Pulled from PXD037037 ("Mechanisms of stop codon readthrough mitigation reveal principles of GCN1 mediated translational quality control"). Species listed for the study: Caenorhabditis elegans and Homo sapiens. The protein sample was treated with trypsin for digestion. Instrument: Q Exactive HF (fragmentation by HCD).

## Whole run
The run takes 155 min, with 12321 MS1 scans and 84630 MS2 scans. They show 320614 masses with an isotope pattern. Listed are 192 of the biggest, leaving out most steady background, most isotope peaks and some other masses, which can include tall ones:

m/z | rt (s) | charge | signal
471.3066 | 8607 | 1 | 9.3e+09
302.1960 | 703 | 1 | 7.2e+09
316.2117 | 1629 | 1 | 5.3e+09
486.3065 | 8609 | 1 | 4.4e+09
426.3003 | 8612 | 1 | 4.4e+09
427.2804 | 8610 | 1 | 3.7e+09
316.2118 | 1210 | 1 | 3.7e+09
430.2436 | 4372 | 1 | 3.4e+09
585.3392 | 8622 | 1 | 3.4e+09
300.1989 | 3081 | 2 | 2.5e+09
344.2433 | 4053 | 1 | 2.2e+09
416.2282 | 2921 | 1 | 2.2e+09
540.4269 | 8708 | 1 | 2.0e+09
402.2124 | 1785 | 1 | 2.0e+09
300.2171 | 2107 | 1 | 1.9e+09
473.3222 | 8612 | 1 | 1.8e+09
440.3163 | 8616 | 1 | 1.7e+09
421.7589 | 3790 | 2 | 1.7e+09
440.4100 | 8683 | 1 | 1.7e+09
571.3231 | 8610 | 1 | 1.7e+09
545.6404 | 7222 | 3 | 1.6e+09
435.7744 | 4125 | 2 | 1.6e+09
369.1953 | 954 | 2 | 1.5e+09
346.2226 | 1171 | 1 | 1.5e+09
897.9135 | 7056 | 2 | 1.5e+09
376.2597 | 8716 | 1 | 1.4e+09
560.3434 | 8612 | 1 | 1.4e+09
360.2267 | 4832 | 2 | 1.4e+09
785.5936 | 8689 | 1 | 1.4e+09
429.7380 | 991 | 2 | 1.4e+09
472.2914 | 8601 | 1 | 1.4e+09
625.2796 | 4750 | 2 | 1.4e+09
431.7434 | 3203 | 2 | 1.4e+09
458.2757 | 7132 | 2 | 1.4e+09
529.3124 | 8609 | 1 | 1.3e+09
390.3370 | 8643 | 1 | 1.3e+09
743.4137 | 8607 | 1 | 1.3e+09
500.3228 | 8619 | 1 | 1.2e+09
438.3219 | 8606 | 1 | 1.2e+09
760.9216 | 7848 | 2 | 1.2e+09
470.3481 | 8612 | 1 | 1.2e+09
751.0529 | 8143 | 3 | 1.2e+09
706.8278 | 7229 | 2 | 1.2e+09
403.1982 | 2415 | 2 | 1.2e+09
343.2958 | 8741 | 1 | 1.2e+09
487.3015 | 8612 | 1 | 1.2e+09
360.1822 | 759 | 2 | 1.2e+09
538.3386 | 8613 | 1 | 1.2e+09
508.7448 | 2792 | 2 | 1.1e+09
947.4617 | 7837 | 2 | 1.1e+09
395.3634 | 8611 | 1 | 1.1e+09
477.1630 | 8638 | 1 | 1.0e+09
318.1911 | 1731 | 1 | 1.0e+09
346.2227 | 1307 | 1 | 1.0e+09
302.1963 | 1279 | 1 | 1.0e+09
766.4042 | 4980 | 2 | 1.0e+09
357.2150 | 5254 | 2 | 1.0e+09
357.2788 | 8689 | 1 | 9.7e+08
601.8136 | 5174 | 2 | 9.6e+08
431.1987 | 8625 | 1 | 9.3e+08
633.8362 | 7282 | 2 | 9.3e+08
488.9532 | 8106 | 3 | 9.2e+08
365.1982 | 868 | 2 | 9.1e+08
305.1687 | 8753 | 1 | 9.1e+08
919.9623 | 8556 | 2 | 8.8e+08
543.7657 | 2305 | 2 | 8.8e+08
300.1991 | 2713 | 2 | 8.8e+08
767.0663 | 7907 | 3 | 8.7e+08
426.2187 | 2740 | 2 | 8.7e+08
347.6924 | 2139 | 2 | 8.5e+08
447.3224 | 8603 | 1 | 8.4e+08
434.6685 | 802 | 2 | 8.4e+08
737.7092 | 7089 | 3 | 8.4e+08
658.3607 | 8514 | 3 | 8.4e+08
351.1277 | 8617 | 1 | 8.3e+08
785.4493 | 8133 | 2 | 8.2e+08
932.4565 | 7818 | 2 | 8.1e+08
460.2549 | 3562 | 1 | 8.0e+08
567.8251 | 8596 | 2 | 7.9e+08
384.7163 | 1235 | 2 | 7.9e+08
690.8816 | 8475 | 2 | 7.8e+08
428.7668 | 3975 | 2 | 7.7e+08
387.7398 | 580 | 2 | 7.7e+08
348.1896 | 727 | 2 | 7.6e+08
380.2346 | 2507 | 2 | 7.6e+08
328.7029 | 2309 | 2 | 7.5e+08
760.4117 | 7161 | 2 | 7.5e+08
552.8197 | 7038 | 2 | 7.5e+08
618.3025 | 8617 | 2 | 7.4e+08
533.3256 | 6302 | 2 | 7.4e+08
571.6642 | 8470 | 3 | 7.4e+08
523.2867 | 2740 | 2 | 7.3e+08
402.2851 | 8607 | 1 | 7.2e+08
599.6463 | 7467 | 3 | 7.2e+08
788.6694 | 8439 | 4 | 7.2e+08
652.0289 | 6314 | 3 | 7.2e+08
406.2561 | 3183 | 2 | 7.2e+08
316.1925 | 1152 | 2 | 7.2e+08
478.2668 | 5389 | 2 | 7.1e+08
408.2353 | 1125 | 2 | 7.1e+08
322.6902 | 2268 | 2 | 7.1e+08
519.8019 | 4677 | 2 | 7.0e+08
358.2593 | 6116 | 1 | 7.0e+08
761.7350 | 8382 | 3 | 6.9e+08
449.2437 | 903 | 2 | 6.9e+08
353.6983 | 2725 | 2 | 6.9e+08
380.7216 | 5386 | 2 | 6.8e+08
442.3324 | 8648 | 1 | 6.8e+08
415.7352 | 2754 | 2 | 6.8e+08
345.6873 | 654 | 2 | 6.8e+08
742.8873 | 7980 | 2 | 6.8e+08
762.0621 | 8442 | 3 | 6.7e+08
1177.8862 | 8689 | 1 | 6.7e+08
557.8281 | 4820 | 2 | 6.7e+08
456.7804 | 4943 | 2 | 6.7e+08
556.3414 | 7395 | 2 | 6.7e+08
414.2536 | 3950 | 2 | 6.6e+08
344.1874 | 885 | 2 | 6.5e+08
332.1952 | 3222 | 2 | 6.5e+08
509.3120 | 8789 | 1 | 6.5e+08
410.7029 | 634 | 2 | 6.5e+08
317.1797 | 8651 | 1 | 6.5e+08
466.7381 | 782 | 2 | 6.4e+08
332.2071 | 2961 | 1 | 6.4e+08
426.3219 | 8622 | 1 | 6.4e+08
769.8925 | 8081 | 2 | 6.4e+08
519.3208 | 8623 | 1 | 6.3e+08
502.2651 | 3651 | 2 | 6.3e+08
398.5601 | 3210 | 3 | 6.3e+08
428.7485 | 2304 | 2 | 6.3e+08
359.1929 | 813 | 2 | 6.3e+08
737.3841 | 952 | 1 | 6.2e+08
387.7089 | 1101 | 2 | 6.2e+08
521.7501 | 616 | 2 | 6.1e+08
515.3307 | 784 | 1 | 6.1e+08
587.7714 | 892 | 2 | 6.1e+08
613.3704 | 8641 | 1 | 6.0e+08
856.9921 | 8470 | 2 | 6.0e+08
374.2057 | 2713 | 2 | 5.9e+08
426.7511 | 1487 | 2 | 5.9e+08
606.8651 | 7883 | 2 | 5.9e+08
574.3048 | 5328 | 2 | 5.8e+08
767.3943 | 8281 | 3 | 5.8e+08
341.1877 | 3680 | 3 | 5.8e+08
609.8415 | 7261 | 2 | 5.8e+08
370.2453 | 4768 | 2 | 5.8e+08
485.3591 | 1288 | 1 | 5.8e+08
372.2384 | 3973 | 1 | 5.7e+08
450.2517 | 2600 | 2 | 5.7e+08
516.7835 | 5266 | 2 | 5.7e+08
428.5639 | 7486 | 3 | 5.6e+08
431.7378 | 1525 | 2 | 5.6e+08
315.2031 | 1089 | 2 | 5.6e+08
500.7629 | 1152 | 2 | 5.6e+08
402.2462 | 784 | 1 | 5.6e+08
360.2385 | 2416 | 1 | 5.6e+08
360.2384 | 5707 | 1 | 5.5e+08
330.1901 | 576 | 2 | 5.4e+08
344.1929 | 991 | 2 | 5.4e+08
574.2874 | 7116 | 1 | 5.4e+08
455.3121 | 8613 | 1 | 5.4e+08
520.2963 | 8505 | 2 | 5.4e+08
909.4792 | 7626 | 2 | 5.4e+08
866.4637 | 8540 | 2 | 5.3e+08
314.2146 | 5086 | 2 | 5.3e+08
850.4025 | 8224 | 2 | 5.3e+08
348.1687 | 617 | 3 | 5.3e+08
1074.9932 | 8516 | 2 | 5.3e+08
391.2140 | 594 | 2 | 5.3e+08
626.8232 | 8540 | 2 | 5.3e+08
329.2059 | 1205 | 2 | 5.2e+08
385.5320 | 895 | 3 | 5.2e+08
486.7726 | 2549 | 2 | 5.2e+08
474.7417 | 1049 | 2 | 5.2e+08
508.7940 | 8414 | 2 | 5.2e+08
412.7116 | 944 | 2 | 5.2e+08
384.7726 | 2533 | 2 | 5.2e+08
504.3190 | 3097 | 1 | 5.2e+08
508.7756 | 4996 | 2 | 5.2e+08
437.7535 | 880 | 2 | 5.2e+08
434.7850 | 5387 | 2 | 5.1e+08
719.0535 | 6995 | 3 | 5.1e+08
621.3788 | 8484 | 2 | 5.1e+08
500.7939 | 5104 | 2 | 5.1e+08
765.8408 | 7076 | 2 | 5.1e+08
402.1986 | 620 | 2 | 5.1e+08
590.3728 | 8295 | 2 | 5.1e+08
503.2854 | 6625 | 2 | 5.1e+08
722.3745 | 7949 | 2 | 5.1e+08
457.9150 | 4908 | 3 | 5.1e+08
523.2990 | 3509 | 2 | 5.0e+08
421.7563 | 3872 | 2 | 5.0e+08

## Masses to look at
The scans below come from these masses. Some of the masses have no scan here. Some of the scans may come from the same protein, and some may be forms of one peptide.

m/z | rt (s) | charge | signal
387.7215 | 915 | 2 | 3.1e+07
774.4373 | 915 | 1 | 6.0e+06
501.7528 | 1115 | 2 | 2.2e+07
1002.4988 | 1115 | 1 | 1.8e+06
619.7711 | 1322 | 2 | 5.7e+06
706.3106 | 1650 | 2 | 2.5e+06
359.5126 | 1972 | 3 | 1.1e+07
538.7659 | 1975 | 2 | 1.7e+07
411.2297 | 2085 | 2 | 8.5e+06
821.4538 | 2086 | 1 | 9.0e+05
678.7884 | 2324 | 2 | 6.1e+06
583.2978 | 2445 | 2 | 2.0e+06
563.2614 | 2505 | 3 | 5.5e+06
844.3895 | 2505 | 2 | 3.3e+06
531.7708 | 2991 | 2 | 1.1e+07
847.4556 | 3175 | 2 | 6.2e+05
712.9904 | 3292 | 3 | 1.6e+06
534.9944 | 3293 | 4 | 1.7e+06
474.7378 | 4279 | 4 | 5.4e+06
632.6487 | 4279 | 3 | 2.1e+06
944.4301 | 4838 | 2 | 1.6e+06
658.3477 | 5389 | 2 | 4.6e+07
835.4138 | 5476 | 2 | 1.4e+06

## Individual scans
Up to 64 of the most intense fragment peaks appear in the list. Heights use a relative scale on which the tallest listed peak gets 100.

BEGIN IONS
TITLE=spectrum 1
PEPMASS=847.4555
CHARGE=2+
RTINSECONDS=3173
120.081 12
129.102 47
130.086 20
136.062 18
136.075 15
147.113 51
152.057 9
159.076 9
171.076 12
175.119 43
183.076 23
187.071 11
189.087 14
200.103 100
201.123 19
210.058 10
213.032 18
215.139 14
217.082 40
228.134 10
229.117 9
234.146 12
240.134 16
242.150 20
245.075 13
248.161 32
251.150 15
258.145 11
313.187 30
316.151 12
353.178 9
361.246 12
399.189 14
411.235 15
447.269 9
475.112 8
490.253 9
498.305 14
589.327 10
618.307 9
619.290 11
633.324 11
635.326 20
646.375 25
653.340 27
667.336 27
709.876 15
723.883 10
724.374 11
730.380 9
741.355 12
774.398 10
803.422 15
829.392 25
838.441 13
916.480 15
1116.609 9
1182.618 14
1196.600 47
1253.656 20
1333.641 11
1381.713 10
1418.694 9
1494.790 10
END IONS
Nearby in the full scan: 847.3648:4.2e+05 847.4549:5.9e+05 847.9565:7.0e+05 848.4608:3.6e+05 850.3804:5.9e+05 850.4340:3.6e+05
Call: AQLQAANDRIDHLTK (confidence 99%)
Peaks accounted for: 147.113 -> y1, 248.161 -> y2, 361.246 -> y3, 498.305 -> y4, 1182.618 -> y10, 1253.656 -> y11, 1381.713 -> y12, 1494.790 -> y13, 200.103 -> b2, 313.187 -> b3, 1196.600 -> b11, 1333.641 -> b12, 667.336 -> b12(2+), 723.883 -> b13(2+), 774.398 -> b14(2+), 129.102 -> y1-H2O, 130.086 -> y1-NH3, 803.422 -> y14-NH3(2+), 183.076 -> b2-NH3, 838.441 -> prec-H2O(2+), 201.123 -> ID-CO internal, 215.139 -> LT internal, 229.117 -> ID internal, 242.150 -> QL internal, 251.150 -> HL internal

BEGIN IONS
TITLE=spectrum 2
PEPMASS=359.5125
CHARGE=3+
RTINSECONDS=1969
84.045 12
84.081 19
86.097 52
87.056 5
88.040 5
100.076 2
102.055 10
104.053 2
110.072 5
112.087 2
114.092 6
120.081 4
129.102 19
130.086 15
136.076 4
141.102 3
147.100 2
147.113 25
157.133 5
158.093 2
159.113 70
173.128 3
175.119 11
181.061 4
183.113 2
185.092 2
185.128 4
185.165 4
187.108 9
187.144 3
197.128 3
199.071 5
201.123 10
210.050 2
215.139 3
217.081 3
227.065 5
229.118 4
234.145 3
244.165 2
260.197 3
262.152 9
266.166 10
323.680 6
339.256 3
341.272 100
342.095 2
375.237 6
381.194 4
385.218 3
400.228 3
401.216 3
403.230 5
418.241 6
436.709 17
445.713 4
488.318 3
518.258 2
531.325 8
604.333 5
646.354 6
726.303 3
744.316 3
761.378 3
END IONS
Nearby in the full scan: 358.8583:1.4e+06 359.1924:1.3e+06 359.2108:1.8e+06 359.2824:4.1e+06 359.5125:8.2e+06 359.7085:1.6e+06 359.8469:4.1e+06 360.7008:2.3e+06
Call: SVEDDLRDK (confidence 99%)
Peaks accounted for: 147.113 -> y1, 418.241 -> y3, 531.325 -> y4, 266.166 -> y4(2+), 646.354 -> y5, 323.680 -> y5(2+), 761.378 -> y6, 381.194 -> y6(2+), 445.713 -> y7(2+), 187.108 -> b2, 129.102 -> y1-H2O, 130.086 -> y1-NH3, 400.228 -> y3-H2O, 401.216 -> y3-NH3, 436.709 -> y7-H2O(2+), 159.113 -> a2, 201.123 -> VE-CO internal, 229.118 -> VE internal, 385.218 -> DLR internal, 84.045 -> immonium E-H2O, 84.081 -> immonium K-NH3, 86.097 -> immonium L/I, 88.040 -> immonium D, 102.055 -> immonium E, 112.087 -> immonium R-NH3

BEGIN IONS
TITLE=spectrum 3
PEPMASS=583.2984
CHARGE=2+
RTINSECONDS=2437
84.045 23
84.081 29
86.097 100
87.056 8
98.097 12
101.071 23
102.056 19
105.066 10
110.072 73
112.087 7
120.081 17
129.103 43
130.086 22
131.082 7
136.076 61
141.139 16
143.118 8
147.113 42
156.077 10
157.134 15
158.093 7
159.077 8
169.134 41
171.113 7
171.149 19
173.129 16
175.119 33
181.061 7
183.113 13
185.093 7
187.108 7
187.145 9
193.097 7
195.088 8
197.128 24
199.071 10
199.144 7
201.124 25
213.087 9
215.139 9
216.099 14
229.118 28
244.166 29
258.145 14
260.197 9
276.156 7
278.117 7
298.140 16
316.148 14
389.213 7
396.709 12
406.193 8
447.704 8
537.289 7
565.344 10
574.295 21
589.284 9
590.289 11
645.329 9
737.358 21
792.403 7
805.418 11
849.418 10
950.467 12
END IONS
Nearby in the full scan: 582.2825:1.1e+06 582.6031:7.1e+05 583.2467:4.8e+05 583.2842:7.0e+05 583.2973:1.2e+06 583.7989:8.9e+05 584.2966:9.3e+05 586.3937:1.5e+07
Call: IN(deam)SLYGQNQK (confidence 99%)
Peaks accounted for: 147.113 -> y1, 389.213 -> y3, 574.295 -> y5, 737.358 -> y6, 229.118 -> b2, 316.148 -> b3, 129.103 -> y1-H2O, 130.086 -> y1-NH3, 258.145 -> y2-NH3, 298.140 -> b3-H2O, 201.124 -> a2, 84.045 -> immonium Q-NH3, 84.081 -> immonium K-NH3, 86.097 -> immonium L/I, 87.056 -> immonium N, 101.071 -> immonium Q, 136.076 -> immonium Y

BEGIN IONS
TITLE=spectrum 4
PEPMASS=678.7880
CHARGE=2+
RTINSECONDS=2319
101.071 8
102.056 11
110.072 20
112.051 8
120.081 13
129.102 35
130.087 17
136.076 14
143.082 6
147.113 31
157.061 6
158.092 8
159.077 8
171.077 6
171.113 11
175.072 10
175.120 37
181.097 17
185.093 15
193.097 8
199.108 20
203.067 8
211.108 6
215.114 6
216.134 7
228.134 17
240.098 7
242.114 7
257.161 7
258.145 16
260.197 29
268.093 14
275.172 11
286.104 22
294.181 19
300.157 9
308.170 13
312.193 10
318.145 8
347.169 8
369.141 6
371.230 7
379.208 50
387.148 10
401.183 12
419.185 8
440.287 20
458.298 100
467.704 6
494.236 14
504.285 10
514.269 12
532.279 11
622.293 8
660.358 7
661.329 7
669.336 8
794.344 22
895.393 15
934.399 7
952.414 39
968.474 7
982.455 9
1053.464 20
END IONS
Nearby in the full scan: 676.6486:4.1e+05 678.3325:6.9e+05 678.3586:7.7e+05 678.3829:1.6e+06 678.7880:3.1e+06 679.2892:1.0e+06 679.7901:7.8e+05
Call: DSTTGTDGGAFGDR (confidence 99%)
Peaks accounted for: 175.120 -> y1, 347.169 -> y3, 494.236 -> y4, 622.293 -> y6, 794.344 -> y8, 895.393 -> y9, 952.414 -> y10, 1053.464 -> y11, 203.067 -> b2, 158.092 -> y1-NH3, 934.399 -> y10-H2O, 467.704 -> y10-H2O(2+), 286.104 -> b3-H2O, 387.148 -> b4-H2O, 175.072 -> a2, 120.081 -> immonium F

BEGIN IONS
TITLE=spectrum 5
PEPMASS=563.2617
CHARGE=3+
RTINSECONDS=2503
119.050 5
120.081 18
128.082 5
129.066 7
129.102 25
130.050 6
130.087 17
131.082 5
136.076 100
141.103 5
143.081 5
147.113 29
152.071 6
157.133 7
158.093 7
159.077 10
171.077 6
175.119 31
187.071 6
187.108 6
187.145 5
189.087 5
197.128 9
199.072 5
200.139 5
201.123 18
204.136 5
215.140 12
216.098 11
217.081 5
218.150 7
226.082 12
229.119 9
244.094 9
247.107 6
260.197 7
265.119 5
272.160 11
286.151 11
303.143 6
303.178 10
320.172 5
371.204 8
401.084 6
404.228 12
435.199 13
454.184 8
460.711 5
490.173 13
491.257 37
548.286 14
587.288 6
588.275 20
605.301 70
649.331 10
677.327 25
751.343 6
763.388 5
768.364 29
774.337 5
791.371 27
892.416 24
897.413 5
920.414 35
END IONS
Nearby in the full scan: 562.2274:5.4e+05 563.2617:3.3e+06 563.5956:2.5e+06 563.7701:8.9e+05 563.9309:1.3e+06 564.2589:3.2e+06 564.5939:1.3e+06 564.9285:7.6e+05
Call: YRDLENEYNSTQR (confidence 99%)
Peaks accounted for: 175.119 -> y1, 303.178 -> y2, 404.228 -> y3, 491.257 -> y4, 605.301 -> y5, 768.364 -> y6, 897.413 -> y7, 320.172 -> b2, 435.199 -> b3, 548.286 -> b4, 677.327 -> b5, 791.371 -> b6, 920.414 -> b7, 460.711 -> b7(2+), 158.093 -> y1-NH3, 286.151 -> y2-NH3, 587.288 -> y5-H2O, 588.275 -> y5-NH3, 751.343 -> y6-NH3, 303.143 -> b2-NH3, 774.337 -> b6-NH3, 649.331 -> a5, 892.416 -> a7, 171.077 -> ST-H2O internal, 189.087 -> ST internal, 201.123 -> DL-CO internal, 216.098 -> EN-CO internal, 226.082 -> EN-H2O internal, 229.119 -> DL internal, 244.094 -> EN internal, 136.076 -> immonium Y

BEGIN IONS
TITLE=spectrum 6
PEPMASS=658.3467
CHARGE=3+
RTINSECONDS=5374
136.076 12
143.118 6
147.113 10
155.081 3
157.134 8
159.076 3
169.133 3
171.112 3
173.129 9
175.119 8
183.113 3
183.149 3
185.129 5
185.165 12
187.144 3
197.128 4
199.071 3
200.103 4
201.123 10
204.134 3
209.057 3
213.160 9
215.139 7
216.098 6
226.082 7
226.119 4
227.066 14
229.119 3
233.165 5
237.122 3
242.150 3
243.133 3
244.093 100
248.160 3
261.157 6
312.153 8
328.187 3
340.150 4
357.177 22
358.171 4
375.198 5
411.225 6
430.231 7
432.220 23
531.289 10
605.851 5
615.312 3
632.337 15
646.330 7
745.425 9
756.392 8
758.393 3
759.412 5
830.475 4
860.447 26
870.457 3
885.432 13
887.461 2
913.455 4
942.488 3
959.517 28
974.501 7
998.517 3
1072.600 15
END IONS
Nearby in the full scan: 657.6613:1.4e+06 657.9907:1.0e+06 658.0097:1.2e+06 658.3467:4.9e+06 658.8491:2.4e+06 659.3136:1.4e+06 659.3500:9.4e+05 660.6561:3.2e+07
Call: IRELEDELSQIGRGNDK as its M+1 isotope (confidence 90%)
Peaks accounted for: 147.113 -> y1, 646.330 -> y6, 759.412 -> y7, 974.501 -> y9, 756.392 -> b6, 885.432 -> b7, 998.517 -> b8, 913.455 -> b16(2+), 358.171 -> y3-H2O

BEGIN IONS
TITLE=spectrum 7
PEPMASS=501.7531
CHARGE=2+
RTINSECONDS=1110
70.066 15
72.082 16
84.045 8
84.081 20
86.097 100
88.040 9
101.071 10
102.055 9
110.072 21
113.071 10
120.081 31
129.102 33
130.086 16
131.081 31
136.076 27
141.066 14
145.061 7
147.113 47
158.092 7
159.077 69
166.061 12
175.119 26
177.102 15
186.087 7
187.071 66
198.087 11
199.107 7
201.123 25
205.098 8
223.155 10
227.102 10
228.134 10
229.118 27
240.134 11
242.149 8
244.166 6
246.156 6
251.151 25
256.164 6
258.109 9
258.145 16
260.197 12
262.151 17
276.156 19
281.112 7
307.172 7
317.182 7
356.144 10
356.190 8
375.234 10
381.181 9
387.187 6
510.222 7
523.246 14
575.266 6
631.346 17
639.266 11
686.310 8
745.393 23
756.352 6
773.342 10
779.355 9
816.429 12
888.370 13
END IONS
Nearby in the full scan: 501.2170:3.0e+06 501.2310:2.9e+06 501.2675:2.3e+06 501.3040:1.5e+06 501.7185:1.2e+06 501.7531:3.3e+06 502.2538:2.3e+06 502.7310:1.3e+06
Call: DAANQQLSR (confidence 99%)
Peaks accounted for: 175.119 -> y1, 262.151 -> y2, 375.234 -> y3, 631.346 -> y5, 745.393 -> y6, 816.429 -> y7, 187.071 -> b2, 258.109 -> b3, 158.092 -> y1-NH3, 307.172 -> y5-H2O(2+), 88.040 -> a1, 159.077 -> a2, 84.045 -> immonium Q-NH3, 86.097 -> immonium L/I, 101.071 -> immonium Q

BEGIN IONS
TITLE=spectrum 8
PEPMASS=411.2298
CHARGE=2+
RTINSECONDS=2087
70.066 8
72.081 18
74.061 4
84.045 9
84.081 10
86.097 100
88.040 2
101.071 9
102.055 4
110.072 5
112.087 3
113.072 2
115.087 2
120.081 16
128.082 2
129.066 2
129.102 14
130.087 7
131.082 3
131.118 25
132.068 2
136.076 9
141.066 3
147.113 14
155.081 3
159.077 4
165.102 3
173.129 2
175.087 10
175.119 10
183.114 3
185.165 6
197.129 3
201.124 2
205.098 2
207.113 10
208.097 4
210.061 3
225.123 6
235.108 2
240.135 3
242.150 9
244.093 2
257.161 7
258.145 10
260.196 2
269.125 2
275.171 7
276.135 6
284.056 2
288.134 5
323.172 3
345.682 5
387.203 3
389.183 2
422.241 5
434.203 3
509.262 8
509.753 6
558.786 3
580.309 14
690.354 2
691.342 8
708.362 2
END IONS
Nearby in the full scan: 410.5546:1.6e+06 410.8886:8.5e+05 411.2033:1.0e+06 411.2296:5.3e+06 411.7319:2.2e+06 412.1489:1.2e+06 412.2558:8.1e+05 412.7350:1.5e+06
Call: LQASFQK (confidence 99%)
Peaks accounted for: 147.113 -> y1, 275.171 -> y2, 422.241 -> y3, 580.309 -> y5, 708.362 -> y6, 242.150 -> b2, 129.102 -> y1-H2O, 130.087 -> y1-NH3, 257.161 -> y2-H2O, 258.145 -> y2-NH3, 690.354 -> y6-H2O, 691.342 -> y6-NH3, 345.682 -> y6-H2O(2+), 225.123 -> b2-NH3, 131.082 -> AS-CO internal, 141.066 -> AS-H2O internal, 159.077 -> AS internal, 207.113 -> SF-CO internal, 235.108 -> SF internal, 276.135 -> FQ internal, 434.203 -> QASF internal, 84.045 -> immonium Q-NH3, 84.081 -> immonium K-NH3, 86.097 -> immonium L/I, 101.071 -> immonium Q, 120.081 -> immonium F

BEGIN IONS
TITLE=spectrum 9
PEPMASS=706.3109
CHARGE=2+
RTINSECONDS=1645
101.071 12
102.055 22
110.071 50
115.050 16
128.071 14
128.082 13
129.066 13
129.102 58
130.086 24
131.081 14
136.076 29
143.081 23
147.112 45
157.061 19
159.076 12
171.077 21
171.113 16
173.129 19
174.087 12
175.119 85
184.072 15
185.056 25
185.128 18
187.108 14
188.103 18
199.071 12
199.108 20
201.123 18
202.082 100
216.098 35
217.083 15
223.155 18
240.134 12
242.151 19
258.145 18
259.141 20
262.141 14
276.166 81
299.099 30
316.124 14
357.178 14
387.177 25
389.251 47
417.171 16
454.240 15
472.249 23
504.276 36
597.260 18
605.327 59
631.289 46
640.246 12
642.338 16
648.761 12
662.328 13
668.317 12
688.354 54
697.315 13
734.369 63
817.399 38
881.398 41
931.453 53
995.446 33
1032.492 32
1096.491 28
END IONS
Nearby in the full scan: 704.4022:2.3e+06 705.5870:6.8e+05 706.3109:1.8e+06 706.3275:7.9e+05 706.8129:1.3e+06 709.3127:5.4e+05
Call: SNNTNM(ox)ETDLTR (confidence 99%)
Peaks accounted for: 175.119 -> y1, 276.166 -> y2, 389.251 -> y3, 504.276 -> y4, 605.327 -> y5, 734.369 -> y6, 881.398 -> y7, 995.446 -> y8, 1096.491 -> y9, 202.082 -> b2, 316.124 -> b3, 417.171 -> b4, 259.141 -> y2-NH3, 817.399 -> y7-CH4SO, 931.453 -> y8-CH4SO, 1032.492 -> y9-CH4SO, 597.260 -> y10-NH3(2+), 184.072 -> b2-H2O, 185.056 -> b2-NH3, 299.099 -> b3-NH3, 174.087 -> a2, 188.103 -> NT-CO internal, 199.071 -> TD-H2O internal, 216.098 -> NT internal, 217.083 -> TD internal, 102.055 -> immonium E

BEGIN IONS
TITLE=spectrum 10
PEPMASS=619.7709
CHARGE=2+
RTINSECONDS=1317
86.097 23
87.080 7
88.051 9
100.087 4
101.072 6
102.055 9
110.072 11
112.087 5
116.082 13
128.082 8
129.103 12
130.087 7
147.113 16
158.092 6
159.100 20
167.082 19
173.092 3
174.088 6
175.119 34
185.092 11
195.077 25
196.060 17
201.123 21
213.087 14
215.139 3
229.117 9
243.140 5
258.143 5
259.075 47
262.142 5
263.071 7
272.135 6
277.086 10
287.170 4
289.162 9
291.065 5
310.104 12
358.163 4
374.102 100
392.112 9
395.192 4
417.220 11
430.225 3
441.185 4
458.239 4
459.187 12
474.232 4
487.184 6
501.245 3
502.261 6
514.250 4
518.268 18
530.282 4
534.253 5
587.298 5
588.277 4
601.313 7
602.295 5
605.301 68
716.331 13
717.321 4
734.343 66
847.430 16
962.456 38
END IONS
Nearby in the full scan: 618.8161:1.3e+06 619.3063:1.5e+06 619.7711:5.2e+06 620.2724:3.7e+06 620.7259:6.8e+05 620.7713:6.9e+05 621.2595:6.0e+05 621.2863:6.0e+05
Call: EM(ox)DLESTQNR (confidence 99%)
Peaks accounted for: 175.119 -> y1, 289.162 -> y2, 417.220 -> y3, 518.268 -> y4, 605.301 -> y5, 734.343 -> y6, 847.430 -> y7, 962.456 -> y8, 277.086 -> b2, 392.112 -> b3, 158.092 -> y1-NH3, 272.135 -> y2-NH3, 501.245 -> y4-NH3, 588.277 -> y5-NH3, 716.331 -> y6-H2O, 717.321 -> y6-NH3, 213.087 -> b2-CH4SO, 259.075 -> b2-H2O, 374.102 -> b3-H2O, 487.184 -> b4-H2O, 102.055 -> a1, 201.123 -> DL-CO internal, 229.117 -> DL internal, 263.071 -> M(ox)D internal, 358.163 -> DLE internal, 86.097 -> immonium L/I, 101.072 -> immonium Q, 112.087 -> immonium R-NH3

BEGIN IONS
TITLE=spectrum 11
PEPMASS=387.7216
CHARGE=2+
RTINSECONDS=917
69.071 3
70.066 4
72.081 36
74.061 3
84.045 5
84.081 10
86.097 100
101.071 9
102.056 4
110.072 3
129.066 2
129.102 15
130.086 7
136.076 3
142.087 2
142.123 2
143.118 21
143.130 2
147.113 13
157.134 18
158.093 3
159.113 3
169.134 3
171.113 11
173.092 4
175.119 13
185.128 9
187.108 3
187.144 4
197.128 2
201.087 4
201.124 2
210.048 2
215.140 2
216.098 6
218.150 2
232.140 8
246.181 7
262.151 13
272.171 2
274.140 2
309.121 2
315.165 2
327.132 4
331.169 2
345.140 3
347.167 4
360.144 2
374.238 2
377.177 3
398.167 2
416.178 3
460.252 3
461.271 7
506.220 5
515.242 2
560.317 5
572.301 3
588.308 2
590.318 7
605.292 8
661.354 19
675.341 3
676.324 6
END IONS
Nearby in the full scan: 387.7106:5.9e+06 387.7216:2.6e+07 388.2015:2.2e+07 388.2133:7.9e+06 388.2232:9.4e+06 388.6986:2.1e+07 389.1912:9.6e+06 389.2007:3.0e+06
Call: IAESQVK (confidence 95%)
Peaks accounted for: 147.113 -> y1, 246.181 -> y2, 374.238 -> y3, 461.271 -> y4, 590.318 -> y5, 661.354 -> y6, 185.128 -> b2, 129.102 -> y1-H2O, 130.086 -> y1-NH3, 572.301 -> y5-H2O, 157.134 -> a2, 173.092 -> AE-CO internal, 201.087 -> AE internal, 216.098 -> SQ internal, 315.165 -> SQV internal, 327.132 -> ESQ-H2O internal, 345.140 -> ESQ internal, 416.178 -> AESQ internal, 72.081 -> immonium V, 84.045 -> immonium E-H2O, 84.081 -> immonium K-NH3, 86.097 -> immonium L/I, 101.071 -> immonium Q, 102.056 -> immonium E

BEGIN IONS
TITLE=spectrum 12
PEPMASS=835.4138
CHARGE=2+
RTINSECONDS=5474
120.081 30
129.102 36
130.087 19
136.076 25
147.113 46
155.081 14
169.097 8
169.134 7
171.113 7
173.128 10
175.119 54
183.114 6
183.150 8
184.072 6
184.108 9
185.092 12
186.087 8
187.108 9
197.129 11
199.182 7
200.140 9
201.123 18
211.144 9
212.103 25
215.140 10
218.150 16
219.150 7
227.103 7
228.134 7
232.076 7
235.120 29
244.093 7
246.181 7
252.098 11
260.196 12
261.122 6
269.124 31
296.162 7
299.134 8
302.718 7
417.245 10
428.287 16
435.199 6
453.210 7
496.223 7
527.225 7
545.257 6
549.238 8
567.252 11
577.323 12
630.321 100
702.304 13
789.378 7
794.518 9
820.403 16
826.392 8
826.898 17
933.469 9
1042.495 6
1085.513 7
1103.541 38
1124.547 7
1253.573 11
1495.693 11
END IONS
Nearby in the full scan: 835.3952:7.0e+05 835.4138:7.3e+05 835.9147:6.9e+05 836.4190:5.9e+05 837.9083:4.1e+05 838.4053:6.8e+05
Call: (pyro)-QLADSLNRENELER (confidence 90%)
Peaks accounted for: 175.119 -> y1, 417.245 -> y3, 789.378 -> y6, 630.321 -> y10(2+), 296.162 -> b3, 1124.547 -> b10, 1253.573 -> b11, 1495.693 -> b13, 1042.495 -> y8-NH3, 197.129 -> a2, 826.392 -> prec-H2O(2+), 826.898 -> prec-NH3(2+)

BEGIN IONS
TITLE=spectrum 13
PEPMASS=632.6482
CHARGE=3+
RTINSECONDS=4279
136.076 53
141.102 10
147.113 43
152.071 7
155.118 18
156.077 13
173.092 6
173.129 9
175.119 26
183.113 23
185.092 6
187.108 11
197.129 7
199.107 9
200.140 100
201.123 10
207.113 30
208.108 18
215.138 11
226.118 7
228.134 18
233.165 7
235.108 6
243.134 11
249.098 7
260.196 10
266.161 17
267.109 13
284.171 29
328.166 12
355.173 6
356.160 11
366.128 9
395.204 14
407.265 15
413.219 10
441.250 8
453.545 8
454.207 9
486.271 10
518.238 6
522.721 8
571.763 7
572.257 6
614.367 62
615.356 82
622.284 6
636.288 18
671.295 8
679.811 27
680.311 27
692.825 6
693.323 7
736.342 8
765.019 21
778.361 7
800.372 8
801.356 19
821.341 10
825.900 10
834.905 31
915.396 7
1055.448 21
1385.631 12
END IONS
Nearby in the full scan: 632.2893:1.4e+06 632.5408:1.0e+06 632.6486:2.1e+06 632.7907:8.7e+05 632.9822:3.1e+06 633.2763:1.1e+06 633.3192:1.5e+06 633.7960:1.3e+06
Call: NILDRYHDDELVEHK (confidence 99%)
Peaks accounted for: 147.113 -> y1, 284.171 -> y2, 413.219 -> y3, 207.113 -> y3(2+), 778.361 -> y12(2+), 834.905 -> y13(2+), 228.134 -> b2, 571.763 -> b9(2+), 636.288 -> b10(2+), 692.825 -> b11(2+), 266.161 -> y2-H2O, 395.204 -> y3-H2O, 825.900 -> y13-H2O(2+), 200.140 -> a2, 572.257 -> DRYH internal, 136.076 -> immonium Y, 693.323 -> b11(2+) M+1

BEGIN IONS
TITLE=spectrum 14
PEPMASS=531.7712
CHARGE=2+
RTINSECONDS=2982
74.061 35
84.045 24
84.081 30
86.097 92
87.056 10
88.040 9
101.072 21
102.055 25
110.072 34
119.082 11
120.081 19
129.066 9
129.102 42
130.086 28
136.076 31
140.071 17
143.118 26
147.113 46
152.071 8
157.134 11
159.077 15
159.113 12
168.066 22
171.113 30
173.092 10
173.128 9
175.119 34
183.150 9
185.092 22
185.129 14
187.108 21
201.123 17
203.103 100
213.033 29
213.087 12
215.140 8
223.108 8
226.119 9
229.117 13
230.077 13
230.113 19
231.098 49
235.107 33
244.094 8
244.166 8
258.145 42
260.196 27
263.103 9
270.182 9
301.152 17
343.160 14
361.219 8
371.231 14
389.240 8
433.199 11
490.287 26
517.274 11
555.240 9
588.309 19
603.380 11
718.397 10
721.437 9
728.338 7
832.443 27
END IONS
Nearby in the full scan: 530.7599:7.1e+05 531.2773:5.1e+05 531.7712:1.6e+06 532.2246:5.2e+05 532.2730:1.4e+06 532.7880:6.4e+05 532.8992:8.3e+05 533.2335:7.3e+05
Call: TENDITELK (confidence 99%)
Peaks accounted for: 147.113 -> y1, 260.196 -> y2, 389.240 -> y3, 490.287 -> y4, 718.397 -> y6, 832.443 -> y7, 231.098 -> b2, 129.102 -> y1-H2O, 130.086 -> y1-NH3, 371.231 -> y3-H2O, 213.087 -> b2-H2O, 555.240 -> b5-H2O, 74.061 -> a1, 203.103 -> a2, 343.160 -> NDI internal, 84.045 -> immonium E-H2O, 84.081 -> immonium K-NH3, 86.097 -> immonium L/I, 87.056 -> immonium N, 88.040 -> immonium D, 102.055 -> immonium E

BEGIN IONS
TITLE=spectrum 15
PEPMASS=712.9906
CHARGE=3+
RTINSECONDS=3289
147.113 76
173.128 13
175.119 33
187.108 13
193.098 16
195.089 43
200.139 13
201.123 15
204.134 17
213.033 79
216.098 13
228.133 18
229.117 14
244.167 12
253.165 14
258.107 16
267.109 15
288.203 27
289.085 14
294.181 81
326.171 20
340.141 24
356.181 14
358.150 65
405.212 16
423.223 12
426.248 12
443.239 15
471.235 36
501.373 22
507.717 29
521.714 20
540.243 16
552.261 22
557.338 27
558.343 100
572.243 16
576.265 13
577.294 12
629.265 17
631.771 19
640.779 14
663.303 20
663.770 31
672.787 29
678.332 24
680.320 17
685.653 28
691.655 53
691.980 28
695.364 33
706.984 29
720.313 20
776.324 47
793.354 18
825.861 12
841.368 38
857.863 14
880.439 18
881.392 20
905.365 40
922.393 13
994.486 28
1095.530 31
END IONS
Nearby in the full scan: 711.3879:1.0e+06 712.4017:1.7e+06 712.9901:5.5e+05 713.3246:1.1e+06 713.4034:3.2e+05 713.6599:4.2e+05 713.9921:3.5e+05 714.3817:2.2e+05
Call: LRDEM(ox)DEHTNSIQEEFK (confidence 99%)
Peaks accounted for: 147.113 -> y1, 294.181 -> y2, 423.223 -> y3, 552.261 -> y4, 680.320 -> y5, 880.439 -> y7, 994.486 -> y8, 1095.530 -> y9, 776.324 -> b6, 905.365 -> b7, 521.714 -> b8(2+), 572.243 -> b9(2+), 629.265 -> b10(2+), 672.787 -> b11(2+), 793.354 -> b13(2+), 857.863 -> b14(2+), 922.393 -> b15(2+), 405.212 -> y3-H2O, 663.303 -> y5-NH3, 253.165 -> b2-NH3, 841.368 -> b7-CH4SO, 663.770 -> b11-H2O(2+), 720.313 -> b12-H2O(2+), 691.655 -> prec-CH4SO(3+), 706.984 -> prec-H2O(3+)

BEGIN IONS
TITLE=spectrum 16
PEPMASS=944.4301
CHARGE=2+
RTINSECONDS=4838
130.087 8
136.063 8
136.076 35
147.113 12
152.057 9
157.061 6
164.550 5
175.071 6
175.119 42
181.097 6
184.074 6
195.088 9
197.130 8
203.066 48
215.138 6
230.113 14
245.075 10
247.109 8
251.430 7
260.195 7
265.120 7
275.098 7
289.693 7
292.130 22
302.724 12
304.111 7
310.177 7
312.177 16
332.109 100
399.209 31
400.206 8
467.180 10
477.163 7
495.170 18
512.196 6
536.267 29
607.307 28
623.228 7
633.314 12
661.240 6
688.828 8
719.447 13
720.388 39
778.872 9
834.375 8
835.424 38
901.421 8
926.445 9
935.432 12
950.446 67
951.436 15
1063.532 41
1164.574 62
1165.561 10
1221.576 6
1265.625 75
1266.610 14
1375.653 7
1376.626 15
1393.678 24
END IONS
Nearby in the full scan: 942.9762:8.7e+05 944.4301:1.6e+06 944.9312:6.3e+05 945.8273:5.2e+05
Call: SDEYQTTIDDLAHSHR (confidence 99%)
Peaks accounted for: 175.119 -> y1, 312.177 -> y2, 399.209 -> y3, 536.267 -> y4, 607.307 -> y5, 720.388 -> y6, 835.424 -> y7, 950.446 -> y8, 1063.532 -> y9, 1164.574 -> y10, 1265.625 -> y11, 633.314 -> y11(2+), 1393.678 -> y12, 778.872 -> y13(2+), 203.066 -> b2, 332.109 -> b3, 495.170 -> b4, 623.228 -> b5, 1375.653 -> y12-H2O, 688.828 -> y12-NH3(2+), 477.163 -> b4-H2O, 175.071 -> a2, 304.111 -> a3, 467.180 -> a4, 935.432 -> prec-H2O(2+), 197.130 -> TI-H2O internal, 215.138 -> TI internal, 230.113 -> QT internal, 245.075 -> DE internal, 292.130 -> YQ internal, 136.076 -> immonium Y

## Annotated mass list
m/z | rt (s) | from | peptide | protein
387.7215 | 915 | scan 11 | IAESQVK | lfi-1
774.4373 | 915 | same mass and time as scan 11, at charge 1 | IAESQVK | lfi-1
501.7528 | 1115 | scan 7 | DAANQQLSR | lfi-1
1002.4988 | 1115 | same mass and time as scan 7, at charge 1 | DAANQQLSR | lfi-1
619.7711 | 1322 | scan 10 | EM(ox)DLESTQNR | lfi-1
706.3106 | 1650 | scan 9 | SNNTNM(ox)ETDLTR | lfi-1
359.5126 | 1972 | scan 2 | SVEDDLRDK | lfi-1
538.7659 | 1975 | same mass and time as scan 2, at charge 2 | SVEDDLRDK | lfi-1
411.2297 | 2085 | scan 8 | LQASFQK | lfi-1
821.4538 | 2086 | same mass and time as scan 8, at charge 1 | LQASFQK | lfi-1
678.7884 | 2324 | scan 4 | DSTTGTDGGAFGDR | lfi-1
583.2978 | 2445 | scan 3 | IN(deam)SLYGQNQK | lfi-1
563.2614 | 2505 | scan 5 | YRDLENEYNSTQR | lfi-1
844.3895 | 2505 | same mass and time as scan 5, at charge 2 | YRDLENEYNSTQR | lfi-1
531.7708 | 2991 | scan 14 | TENDITELK | lfi-1
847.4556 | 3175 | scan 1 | AQLQAANDRIDHLTK | lfi-1
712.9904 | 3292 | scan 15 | LRDEM(ox)DEHTNSIQEEFK | lfi-1
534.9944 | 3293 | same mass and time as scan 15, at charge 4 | LRDEM(ox)DEHTNSIQEEFK | lfi-1
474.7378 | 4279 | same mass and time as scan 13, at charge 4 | NILDRYHDDELVEHK | lfi-1
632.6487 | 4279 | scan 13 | NILDRYHDDELVEHK | lfi-1
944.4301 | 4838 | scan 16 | SDEYQTTIDDLAHSHR | lfi-1
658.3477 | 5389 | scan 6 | IRELEDELSQIGRGNDK as its M+1 isotope | lfi-1
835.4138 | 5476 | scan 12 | (pyro)-QLADSLNRENELER | lfi-1

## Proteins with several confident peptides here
- Scans 1, 2, 3, 4, 5, 6, 7, 8, 9, 10, 11, 12, 13, 14, 15 and 16: 16 peptides of Rootletin-like coiled-coil domain-containing protein (lfi-1, H2L0I4). These scans cover residues 621-627, 699-705, 714-730, 761-773, 990-998, 1046-1059, 1133-1147, 1173-1198, 1239-1247, 1254-1267, 1276-1285, 1327-1341, 1375-1384, 1418-1429 and 1529-1544 of its 2392 residues.